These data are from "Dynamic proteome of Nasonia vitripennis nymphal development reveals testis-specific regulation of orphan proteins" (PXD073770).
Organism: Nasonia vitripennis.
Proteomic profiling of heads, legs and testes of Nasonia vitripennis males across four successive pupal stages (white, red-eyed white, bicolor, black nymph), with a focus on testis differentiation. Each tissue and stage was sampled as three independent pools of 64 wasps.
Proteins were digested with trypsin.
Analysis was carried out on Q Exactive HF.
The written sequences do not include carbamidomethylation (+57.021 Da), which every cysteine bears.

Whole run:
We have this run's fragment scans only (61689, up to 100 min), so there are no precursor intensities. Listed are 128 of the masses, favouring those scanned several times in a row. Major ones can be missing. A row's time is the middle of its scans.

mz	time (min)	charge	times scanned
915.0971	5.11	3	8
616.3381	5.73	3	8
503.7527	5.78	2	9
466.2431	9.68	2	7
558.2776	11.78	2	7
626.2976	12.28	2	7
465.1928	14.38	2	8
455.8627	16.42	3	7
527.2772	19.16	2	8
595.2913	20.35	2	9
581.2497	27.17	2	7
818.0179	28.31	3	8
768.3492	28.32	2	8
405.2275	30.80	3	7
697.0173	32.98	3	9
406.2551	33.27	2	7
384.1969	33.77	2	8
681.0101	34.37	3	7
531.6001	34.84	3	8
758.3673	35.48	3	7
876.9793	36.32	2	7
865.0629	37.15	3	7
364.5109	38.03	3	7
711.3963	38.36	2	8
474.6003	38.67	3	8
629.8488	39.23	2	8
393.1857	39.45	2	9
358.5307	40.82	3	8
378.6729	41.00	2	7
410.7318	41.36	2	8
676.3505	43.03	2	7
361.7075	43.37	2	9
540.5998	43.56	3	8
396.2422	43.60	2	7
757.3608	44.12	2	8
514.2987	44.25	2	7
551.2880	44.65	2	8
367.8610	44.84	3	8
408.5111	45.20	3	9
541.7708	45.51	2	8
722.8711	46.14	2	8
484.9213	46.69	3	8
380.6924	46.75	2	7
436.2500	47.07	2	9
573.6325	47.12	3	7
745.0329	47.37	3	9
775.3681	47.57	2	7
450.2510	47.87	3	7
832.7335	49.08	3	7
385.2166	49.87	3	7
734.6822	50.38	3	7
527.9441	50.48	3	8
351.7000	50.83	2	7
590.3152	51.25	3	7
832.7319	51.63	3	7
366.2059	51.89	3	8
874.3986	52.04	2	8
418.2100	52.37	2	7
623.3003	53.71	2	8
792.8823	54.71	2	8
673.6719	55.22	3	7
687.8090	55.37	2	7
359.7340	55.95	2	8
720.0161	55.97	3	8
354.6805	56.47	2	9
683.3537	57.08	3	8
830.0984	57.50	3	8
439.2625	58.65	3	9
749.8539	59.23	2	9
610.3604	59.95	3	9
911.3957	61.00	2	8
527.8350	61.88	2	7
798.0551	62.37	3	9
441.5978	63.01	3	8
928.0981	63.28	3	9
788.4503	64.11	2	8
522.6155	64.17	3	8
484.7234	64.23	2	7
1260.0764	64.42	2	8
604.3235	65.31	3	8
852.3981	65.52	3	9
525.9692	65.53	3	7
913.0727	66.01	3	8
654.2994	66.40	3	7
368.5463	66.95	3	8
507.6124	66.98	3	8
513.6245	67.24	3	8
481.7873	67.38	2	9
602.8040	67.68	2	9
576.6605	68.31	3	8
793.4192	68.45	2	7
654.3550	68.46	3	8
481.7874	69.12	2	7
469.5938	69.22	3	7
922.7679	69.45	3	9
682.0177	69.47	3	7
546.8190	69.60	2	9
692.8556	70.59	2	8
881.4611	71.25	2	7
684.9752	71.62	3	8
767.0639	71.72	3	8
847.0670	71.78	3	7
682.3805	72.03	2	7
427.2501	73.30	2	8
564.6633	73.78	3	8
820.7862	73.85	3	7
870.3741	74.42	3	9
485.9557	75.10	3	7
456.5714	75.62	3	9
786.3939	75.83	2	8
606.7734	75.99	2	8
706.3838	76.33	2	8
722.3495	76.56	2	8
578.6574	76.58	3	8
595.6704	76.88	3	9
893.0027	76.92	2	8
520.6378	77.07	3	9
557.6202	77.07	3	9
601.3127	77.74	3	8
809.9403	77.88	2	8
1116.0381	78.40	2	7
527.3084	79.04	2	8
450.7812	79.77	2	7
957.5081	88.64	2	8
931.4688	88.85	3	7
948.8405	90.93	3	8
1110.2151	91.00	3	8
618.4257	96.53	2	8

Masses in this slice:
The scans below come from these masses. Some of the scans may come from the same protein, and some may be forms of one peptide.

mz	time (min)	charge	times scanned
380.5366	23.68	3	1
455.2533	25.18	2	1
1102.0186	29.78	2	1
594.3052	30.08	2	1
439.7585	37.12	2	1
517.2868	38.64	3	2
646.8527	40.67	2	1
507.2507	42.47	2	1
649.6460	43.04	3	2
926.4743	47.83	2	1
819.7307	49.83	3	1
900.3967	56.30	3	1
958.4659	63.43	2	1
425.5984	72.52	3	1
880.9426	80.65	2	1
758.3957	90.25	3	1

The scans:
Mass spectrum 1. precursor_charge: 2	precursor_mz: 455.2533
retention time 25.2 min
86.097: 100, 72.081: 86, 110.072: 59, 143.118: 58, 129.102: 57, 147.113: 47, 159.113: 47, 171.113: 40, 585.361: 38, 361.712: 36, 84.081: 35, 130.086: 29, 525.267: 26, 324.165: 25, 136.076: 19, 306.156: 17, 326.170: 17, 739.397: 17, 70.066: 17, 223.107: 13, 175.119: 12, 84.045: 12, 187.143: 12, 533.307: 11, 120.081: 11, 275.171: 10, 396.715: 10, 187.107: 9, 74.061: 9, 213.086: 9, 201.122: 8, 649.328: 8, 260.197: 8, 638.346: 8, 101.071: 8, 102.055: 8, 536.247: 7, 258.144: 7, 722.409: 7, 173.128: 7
Peptide call: VATLSYQK (0.90)
Protein: DNA replication licensing factor MCM4 (A0A7M7G9M3)
Labelled peaks: {"y1": 147.113, "y2": 275.171, "y4": 525.267, "y5": 638.346, "y6": 739.397, "b2": 171.113, "y1-H2O": 129.102, "y1-NH3": 130.086, "y2-NH3": 258.144, "y7-H2O++": 396.715, "a2": 143.118, "internal LS-CO": 173.128, "internal LS": 201.122, "imm V": 72.081, "imm T": 74.061, "imm Q-NH3": 84.045, "imm K-NH3": 84.081, "imm L/I": 86.097, "imm Q": 101.071, "imm Y": 136.076}
Further peaks fit a co-eluting peptide: SVHPDILK, charge 2, m/z 454.76; its peaks: b2 187.107, y2 260.197, b3 324.165, b5 536.247, y5 585.361, b6 649.328

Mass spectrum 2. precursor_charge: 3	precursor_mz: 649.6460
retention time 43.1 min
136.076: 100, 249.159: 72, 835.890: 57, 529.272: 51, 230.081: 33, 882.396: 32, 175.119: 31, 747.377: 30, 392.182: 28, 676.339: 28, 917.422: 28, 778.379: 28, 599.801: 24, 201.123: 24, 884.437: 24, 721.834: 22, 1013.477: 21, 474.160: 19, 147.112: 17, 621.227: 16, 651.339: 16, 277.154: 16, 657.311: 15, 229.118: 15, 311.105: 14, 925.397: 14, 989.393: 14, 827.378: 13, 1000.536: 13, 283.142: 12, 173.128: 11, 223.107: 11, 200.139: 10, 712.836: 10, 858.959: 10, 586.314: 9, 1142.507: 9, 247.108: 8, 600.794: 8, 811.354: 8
Peptide call: LYDLEDGKEHAFPQER (0.99)
Protein: DNA replication licensing factor MCM4 (A0A7M7G9M3)
Labelled peaks: {"y1": 175.119, "y4": 529.272, "y5": 676.339, "y6": 747.377, "y7": 884.437, "y8": 1013.477, "y10++": 599.801, "y11++": 657.311, "y12++": 721.834, "y13++": 778.379, "y14++": 835.890, "y15++": 917.422, "b2": 277.154, "b3": 392.182, "y12-H2O++": 712.836, "y14-NH3++": 827.378, "a2": 249.159, "internal DL-CO": 201.123, "internal DL": 229.118, "imm Y": 136.076}

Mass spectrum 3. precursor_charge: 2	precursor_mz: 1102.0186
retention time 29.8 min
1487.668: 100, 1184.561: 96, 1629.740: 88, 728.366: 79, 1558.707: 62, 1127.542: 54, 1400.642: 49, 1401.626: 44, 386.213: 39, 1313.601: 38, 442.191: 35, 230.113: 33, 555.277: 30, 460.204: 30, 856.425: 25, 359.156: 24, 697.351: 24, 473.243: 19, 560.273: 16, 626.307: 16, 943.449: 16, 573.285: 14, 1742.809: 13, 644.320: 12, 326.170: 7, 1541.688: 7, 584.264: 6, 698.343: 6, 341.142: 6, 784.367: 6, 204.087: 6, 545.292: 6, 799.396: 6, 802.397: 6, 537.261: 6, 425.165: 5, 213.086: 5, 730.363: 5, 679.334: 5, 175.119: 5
Peptide call: TQETIAASSEGPSSGAPASSPNR at M+1 (0.99)
Protein: DNA replication licensing factor MCM4 (A0A7M7G9M3)
Labelled peaks: {"y1": 175.119, "y3": 386.213, "y4": 473.243, "y5": 560.273, "y7": 728.366, "y8": 799.396, "y9": 856.425, "y10": 943.449, "y12": 1127.542, "y13": 1184.561, "y14": 1313.601, "y15": 1400.642, "y16": 1487.668, "y17": 1558.707, "y18": 1629.740, "y19": 1742.809, "b2": 230.113, "b3": 359.156, "b4": 460.204, "b5": 573.285, "b6": 644.320, "b8": 802.397, "y13-NH3++": 584.264, "y17-NH3": 1541.688, "b2-NH3": 213.086, "b3-H2O": 341.142, "b4-H2O": 442.191, "b5-H2O": 555.277, "b6-H2O": 626.307, "b7-H2O": 697.351, "b7-NH3": 698.343, "a5": 545.292}

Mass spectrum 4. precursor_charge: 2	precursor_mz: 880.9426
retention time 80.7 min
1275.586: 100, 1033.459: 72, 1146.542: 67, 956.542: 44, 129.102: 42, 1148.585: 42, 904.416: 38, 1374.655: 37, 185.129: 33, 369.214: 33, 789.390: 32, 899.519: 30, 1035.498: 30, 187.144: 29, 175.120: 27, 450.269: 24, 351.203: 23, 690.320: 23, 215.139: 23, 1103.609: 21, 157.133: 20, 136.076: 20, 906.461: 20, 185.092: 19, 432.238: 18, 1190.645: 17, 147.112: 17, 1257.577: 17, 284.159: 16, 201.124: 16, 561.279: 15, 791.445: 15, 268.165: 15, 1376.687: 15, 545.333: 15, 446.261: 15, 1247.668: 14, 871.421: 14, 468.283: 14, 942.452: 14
Peptide call: LATTVEIEDVEEAWR (0.99)
Protein: DNA replication licensing factor MCM4 (A0A7M7G9M3)
Labelled peaks: {"y1": 175.120, "y3": 432.238, "y4": 561.279, "y5": 690.320, "y6": 789.390, "y7": 904.416, "y8": 1033.459, "y9": 1146.542, "y10": 1275.586, "y11": 1374.655, "b2": 185.129, "y10-H2O": 1257.577, "b3-H2O": 268.165, "b4-H2O": 369.214, "b5-H2O": 468.283, "a2": 157.133, "internal TV": 201.124}

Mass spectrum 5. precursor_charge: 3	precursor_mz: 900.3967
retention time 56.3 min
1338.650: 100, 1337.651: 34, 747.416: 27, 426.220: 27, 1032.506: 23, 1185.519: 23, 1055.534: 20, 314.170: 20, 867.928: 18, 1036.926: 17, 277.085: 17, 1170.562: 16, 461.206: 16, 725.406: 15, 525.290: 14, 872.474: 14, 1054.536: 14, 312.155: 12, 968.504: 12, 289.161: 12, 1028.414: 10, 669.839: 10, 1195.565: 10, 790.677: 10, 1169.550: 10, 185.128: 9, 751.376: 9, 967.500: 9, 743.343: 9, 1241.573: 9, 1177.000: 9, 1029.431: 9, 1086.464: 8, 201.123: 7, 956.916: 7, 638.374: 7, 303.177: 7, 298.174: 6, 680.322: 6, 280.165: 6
Peptide call: ISEPTVCTNCNNNYCFSLVHNR (0.99)
Protein: DNA replication licensing factor MCM4 (A0A7M7G9M3)
Labelled peaks: {"y2": 289.161, "y3": 426.220, "y4": 525.290, "y5": 638.374, "y6": 725.406, "y7": 872.474, "y8": 1032.506, "y9": 1195.565, "y15++": 956.916, "y16++": 1036.926, "y17++": 1086.464, "y19++": 1185.519, "y19+++": 790.677, "b2": 201.123, "y16-NH3++": 1028.414, "y19-NH3++": 1177.000, "b3-H2O": 312.155, "internal PTV-H2O": 280.165, "internal PTV": 298.174}
Further peaks fit a co-eluting peptide: LAEM[Oxidation]PADSGYPAYLGAR, charge 2, m/z 899.42; its peaks: b2 185.128, y3 303.177, b3 314.170, b4 461.206, y7 747.416, y9 967.500, y10 1054.536, y13 1337.651

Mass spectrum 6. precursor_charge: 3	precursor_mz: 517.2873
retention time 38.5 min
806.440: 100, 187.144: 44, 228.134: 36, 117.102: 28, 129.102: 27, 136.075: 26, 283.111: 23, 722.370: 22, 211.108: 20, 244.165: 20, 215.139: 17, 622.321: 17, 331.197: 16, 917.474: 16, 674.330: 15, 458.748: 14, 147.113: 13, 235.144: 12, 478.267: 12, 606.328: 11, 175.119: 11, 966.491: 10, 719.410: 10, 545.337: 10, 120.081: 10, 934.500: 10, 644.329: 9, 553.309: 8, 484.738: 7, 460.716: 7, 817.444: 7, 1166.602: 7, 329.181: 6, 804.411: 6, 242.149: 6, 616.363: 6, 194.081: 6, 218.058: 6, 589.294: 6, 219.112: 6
Peptide call: TIAPSIYGNEDIKK at M+1 (0.55)
Protein: DNA replication licensing factor MCM4 (A0A7M7G9M3), if the peptide is right
Labelled peaks: {"y1": 147.113, "y8": 966.491, "y10": 1166.602, "b2": 215.139, "b9": 917.474, "y1-H2O": 129.102, "a2": 187.144, "imm Y": 136.075}

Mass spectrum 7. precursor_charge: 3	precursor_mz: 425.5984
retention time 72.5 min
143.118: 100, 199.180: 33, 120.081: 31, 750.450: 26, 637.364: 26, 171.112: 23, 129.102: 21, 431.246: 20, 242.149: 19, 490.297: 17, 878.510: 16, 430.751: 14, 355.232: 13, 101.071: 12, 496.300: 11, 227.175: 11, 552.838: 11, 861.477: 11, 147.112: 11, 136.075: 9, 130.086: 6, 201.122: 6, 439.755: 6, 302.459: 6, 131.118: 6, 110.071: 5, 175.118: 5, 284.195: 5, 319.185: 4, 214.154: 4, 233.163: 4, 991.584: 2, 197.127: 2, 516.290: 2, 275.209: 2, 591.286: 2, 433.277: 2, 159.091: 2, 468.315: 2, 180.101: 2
Peptide call: GILLQLFGGTKK (0.99)
Protein: DNA replication licensing factor MCM4 (A0A7M7G9M3)
Labelled peaks: {"y1": 147.112, "y2": 275.209, "y4": 433.277, "y5": 490.297, "y6": 637.364, "y6++": 319.185, "y7": 750.450, "y8": 878.510, "y8++": 439.755, "y9": 991.584, "y9++": 496.300, "y10++": 552.838, "b2": 171.112, "b3": 284.195, "y1-H2O": 129.102, "y1-NH3": 130.086, "y8-NH3": 861.477, "y8-H2O++": 430.751, "y8-NH3++": 431.246, "a2": 143.118, "internal IL-CO": 199.180, "internal LQ-CO": 214.154, "internal IL": 227.175, "internal LQ": 242.149, "internal LLQ": 355.232, "internal ILLQ": 468.315, "imm Q": 101.071, "imm F": 120.081}

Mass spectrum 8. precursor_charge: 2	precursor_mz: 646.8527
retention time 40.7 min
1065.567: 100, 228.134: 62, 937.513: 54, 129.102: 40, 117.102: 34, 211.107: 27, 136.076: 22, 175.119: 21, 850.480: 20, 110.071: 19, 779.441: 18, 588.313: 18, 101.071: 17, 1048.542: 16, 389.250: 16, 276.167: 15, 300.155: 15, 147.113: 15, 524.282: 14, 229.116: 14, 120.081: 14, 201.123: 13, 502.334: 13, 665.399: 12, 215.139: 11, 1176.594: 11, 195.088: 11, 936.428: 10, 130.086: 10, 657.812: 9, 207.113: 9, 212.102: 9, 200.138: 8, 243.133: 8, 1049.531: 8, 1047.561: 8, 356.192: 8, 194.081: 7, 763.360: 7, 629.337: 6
Peptide call: VQQSANYLITR (0.99)
Protein: DNA replication licensing factor MCM4 (A0A7M7G9M3)
Labelled peaks: {"y1": 175.119, "y2": 276.167, "y3": 389.250, "y4": 502.334, "y5": 665.399, "y6": 779.441, "y7": 850.480, "y8": 937.513, "y9": 1065.567, "b2": 228.134, "b3": 356.192, "y9-H2O": 1047.561, "y9-NH3": 1048.542, "y9-H2O++": 524.282, "y10-NH3": 1176.594, "y10-H2O++": 588.313, "b2-NH3": 211.107, "a2": 200.138, "internal IT": 215.139, "imm Q": 101.071, "imm Y": 136.076}

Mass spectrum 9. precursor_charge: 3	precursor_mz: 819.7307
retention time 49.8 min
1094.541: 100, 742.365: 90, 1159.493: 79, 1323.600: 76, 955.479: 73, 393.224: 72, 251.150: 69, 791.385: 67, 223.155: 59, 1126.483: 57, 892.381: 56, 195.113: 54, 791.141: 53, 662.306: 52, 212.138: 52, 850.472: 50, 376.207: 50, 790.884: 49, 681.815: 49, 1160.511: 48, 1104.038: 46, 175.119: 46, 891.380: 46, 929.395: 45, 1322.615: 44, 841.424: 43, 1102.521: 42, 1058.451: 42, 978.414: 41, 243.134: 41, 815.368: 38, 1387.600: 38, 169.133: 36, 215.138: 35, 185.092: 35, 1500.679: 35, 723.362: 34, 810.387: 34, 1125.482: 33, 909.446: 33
Peptide call: LEEIHTLEEPYM[Oxidation]NVNCAHLK at M+1 (0.90)
Protein: DNA replication licensing factor MCM4 (A0A7M7G9M3)
Labelled peaks: {"y6": 742.365, "y7": 841.424, "y8": 955.479, "y9": 1102.521, "y11++": 681.815, "b2": 243.134, "b6": 723.362, "b9": 1094.541, "a2": 215.138}

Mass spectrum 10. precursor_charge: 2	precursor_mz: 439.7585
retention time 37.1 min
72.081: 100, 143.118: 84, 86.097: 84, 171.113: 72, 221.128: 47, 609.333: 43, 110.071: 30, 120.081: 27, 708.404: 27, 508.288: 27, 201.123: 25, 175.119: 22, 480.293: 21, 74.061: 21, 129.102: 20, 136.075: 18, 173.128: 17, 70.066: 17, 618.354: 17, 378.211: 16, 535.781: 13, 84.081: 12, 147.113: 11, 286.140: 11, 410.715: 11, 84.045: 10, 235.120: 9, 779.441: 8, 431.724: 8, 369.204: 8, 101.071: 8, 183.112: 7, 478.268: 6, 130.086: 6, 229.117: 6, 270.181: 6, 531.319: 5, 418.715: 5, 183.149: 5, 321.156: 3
Peptide call: VAVTGIYR (0.99)
Protein: DNA replication licensing factor MCM4 (A0A7M7G9M3)
Labelled peaks: {"y1": 175.119, "y4": 508.288, "y5": 609.333, "y6": 708.404, "y7": 779.441, "b2": 171.113, "b3": 270.181, "y2-NH3": 321.156, "a2": 143.118, "internal VT-CO": 173.128, "internal VT-H2O": 183.112, "internal VT": 201.123, "imm V": 72.081, "imm T": 74.061, "imm L/I": 86.097, "imm Y": 136.075}

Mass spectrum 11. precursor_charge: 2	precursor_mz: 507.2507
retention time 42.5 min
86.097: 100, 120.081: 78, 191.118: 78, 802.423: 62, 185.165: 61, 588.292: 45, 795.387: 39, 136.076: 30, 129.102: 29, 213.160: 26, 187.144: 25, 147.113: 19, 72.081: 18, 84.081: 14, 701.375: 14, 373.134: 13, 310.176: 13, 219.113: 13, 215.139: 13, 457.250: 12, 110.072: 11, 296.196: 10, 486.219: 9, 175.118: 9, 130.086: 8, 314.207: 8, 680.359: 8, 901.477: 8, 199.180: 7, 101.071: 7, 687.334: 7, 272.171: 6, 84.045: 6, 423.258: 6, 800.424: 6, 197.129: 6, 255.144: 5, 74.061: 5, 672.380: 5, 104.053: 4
Peptide call: AFDEQLYK (0.99)
Protein: DNA replication licensing factor MCM4 (A0A7M7G9M3)
Labelled peaks: {"y1": 147.113, "y2": 310.176, "y3": 423.258, "y5": 680.359, "y6": 795.387, "b2": 219.113, "y1-H2O": 129.102, "y1-NH3": 130.086, "a2": 191.118, "internal DEQ": 373.134, "internal DEQL": 486.219, "imm E-H2O": 84.045, "imm K-NH3": 84.081, "imm L/I": 86.097, "imm Q": 101.071, "imm F": 120.081, "imm Y": 136.076}
Further peaks fit a co-eluting peptide: IVTIMANPR, charge 2, m/z 507.79; its peaks: y1 175.118, b2 213.160, y2 272.171, b3 314.207, y4 457.250, y5 588.292, y6 701.375, y7 802.423

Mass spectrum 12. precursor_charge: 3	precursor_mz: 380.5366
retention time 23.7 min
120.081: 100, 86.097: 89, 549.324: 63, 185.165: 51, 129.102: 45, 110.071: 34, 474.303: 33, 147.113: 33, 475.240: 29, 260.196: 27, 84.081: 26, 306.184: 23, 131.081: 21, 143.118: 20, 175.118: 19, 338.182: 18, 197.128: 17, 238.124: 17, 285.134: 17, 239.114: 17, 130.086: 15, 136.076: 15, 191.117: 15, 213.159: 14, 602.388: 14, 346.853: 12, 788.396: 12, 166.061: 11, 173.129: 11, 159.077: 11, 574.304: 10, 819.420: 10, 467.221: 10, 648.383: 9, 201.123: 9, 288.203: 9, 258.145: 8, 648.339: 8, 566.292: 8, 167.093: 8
Peptide call: THIDVVHYR (0.99)
Protein: DNA replication licensing factor MCM4 (A0A7M7G9M3)
Labelled peaks: {"y1": 175.118, "y2": 338.182, "y3": 475.240, "y3++": 238.124, "y4": 574.304, "y6": 788.396, "y8+++": 346.853, "b2": 239.114, "b4": 467.221, "b5": 566.292, "imm L/I": 86.097, "imm H": 110.071, "imm Y": 136.076}

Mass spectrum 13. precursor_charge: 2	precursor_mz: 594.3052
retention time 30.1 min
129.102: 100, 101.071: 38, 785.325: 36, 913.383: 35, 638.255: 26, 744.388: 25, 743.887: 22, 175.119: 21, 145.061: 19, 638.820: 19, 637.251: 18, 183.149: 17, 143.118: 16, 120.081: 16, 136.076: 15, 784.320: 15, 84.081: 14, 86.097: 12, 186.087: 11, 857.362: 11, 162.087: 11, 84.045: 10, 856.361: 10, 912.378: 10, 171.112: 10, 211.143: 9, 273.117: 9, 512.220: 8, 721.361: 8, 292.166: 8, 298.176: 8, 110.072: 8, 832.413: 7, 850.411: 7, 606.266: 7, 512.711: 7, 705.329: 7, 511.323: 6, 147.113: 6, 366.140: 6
Peptide call: GIANGSSDTPLR (0.90)
Protein: DNA replication licensing factor MCM4 (A0A7M7G9M3)
Labelled peaks: {"y1": 175.119, "y8": 832.413, "b2": 171.112, "a2": 143.118, "imm L/I": 86.097}

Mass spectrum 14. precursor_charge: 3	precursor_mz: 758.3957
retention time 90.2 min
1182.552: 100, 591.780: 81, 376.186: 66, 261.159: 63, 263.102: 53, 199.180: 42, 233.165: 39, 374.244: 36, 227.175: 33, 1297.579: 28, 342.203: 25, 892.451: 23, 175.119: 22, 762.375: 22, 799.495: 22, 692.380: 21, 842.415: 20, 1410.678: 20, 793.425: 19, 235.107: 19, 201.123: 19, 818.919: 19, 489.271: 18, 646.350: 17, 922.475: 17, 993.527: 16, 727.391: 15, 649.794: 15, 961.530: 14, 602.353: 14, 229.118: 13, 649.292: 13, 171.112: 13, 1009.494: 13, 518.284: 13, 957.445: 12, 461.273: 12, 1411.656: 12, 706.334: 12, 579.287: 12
Peptide call: FDLIFLILDPQDDYFNRK at M+1 (0.99)
Protein: DNA replication licensing factor MCM4 (A0A7M7G9M3)
Labelled peaks: {"y5": 727.391, "y6": 842.415, "y7": 957.445, "y9": 1182.552, "y9++": 591.780, "y10": 1297.579, "y10++": 649.292, "y11": 1410.678, "y12++": 762.375, "y13++": 818.919, "y14++": 892.451, "b2": 263.102, "b3": 376.186, "b4": 489.271, "a2": 235.107, "a4": 461.273, "internal LI-CO": 199.180, "internal DL-CO": 201.123, "internal LI": 227.175, "internal DL": 229.118, "internal IF-CO": 233.165, "internal IF": 261.159, "internal DLI": 342.203, "internal LIF": 374.244, "y10++ isotope": 649.794}

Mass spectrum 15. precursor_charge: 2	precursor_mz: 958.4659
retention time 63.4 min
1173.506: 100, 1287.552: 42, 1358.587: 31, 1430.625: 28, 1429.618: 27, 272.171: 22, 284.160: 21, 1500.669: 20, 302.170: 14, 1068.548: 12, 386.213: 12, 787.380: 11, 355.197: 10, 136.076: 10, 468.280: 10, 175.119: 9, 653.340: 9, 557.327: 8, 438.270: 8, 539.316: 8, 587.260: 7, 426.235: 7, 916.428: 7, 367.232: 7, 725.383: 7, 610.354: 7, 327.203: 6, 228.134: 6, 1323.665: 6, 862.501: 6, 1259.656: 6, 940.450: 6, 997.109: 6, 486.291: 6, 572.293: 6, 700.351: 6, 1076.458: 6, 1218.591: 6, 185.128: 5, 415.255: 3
Peptide call: TSILAAANPCESQWNPR at M+1 (0.99)
Protein: DNA replication licensing factor MCM4 (A0A7M7G9M3)
Labelled peaks: {"y1": 175.119, "y2": 272.171, "y3": 386.213, "y4": 572.293, "y5": 700.351, "y6": 787.380, "y7": 916.428, "y8": 1076.458, "y9": 1173.506, "y9++": 587.260, "y10": 1287.552, "y11": 1358.587, "y12": 1429.618, "y13": 1500.669, "b3": 302.170, "b4": 415.255, "b5": 486.291, "b6": 557.327, "b3-H2O": 284.160, "b5-H2O": 468.280, "b6-H2O": 539.316, "b7-H2O": 610.354, "b8-NH3": 725.383, "internal LA": 185.128, "internal LAAA": 327.203, "y12 isotope": 1430.625}

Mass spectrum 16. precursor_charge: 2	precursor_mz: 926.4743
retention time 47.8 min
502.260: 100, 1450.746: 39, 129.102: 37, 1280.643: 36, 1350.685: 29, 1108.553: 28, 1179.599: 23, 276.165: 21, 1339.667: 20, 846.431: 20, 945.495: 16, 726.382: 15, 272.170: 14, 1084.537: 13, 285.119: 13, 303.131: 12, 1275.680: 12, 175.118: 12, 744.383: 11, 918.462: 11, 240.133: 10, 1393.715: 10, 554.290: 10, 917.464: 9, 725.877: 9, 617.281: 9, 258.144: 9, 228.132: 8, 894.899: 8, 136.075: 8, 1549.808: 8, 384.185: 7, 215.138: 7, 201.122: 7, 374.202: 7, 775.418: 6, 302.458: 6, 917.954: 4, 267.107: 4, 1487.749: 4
Peptide call: GSSAVGLTAYVTKDPETR (0.99)
Protein: DNA replication licensing factor MCM4 (A0A7M7G9M3)
Labelled peaks: {"y1": 175.118, "y2": 276.165, "y4": 502.260, "y5": 617.281, "y7": 846.431, "y8": 945.495, "y9": 1108.553, "y10": 1179.599, "y11": 1280.643, "y12": 1393.715, "y13": 1450.746, "y13++": 725.877, "y14": 1549.808, "y14++": 775.418, "b4": 303.131, "b9": 744.383, "b14": 1350.685, "b4-H2O": 285.119, "b5-H2O": 384.185, "b7-H2O": 554.290, "b9-H2O": 726.382, "precursor-H2O++": 917.464, "precursor-NH3++": 917.954, "internal VT": 201.122, "internal LT": 215.138, "internal AVG": 228.132, "internal SAV-H2O": 240.133, "internal SAV": 258.144, "imm Y": 136.075}

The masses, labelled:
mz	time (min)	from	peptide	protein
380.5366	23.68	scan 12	THIDVVHYR	DNA replication licensing factor MCM4 (A0A7M7G9M3)
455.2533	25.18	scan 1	VATLSYQK	DNA replication licensing factor MCM4 (A0A7M7G9M3)
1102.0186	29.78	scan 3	TQETIAASSEGPSSGAPASSPNR at M+1	DNA replication licensing factor MCM4 (A0A7M7G9M3)
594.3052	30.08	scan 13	GIANGSSDTPLR	DNA replication licensing factor MCM4 (A0A7M7G9M3)
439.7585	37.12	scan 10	VAVTGIYR	DNA replication licensing factor MCM4 (A0A7M7G9M3)
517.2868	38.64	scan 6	TIAPSIYGNEDIKK at M+1 (uncertain)	DNA replication licensing factor MCM4 (A0A7M7G9M3), if the peptide is right
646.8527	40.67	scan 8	VQQSANYLITR	DNA replication licensing factor MCM4 (A0A7M7G9M3)
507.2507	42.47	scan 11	AFDEQLYK	DNA replication licensing factor MCM4 (A0A7M7G9M3)
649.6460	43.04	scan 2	LYDLEDGKEHAFPQER	DNA replication licensing factor MCM4 (A0A7M7G9M3)
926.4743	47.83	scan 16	GSSAVGLTAYVTKDPETR	DNA replication licensing factor MCM4 (A0A7M7G9M3)
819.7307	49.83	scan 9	LEEIHTLEEPYM[Oxidation]NVNCAHLK at M+1	DNA replication licensing factor MCM4 (A0A7M7G9M3)
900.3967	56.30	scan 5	ISEPTVCTNCNNNYCFSLVHNR	DNA replication licensing factor MCM4 (A0A7M7G9M3)
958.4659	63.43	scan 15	TSILAAANPCESQWNPR at M+1	DNA replication licensing factor MCM4 (A0A7M7G9M3)
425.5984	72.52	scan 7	GILLQLFGGTKK	DNA replication licensing factor MCM4 (A0A7M7G9M3)
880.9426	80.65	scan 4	LATTVEIEDVEEAWR	DNA replication licensing factor MCM4 (A0A7M7G9M3)
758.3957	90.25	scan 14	FDLIFLILDPQDDYFNRK at M+1	DNA replication licensing factor MCM4 (A0A7M7G9M3)

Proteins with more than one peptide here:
- Scans 1, 2, 3, 4, 5, 7, 8, 9, 10, 11, 12, 13, 14, 15 and 16: 15 peptides of DNA replication licensing factor MCM4 (A0A7M7G9M3). These scans cover residues 36-47, 54-76, 214-241, 339-360, 405-412, 431-439, 446-461, 495-506, 553-570, 627-643, 660-677, 765-779, 831-838 and 845-855 of its 882 residues. Scan 6 may belong here too.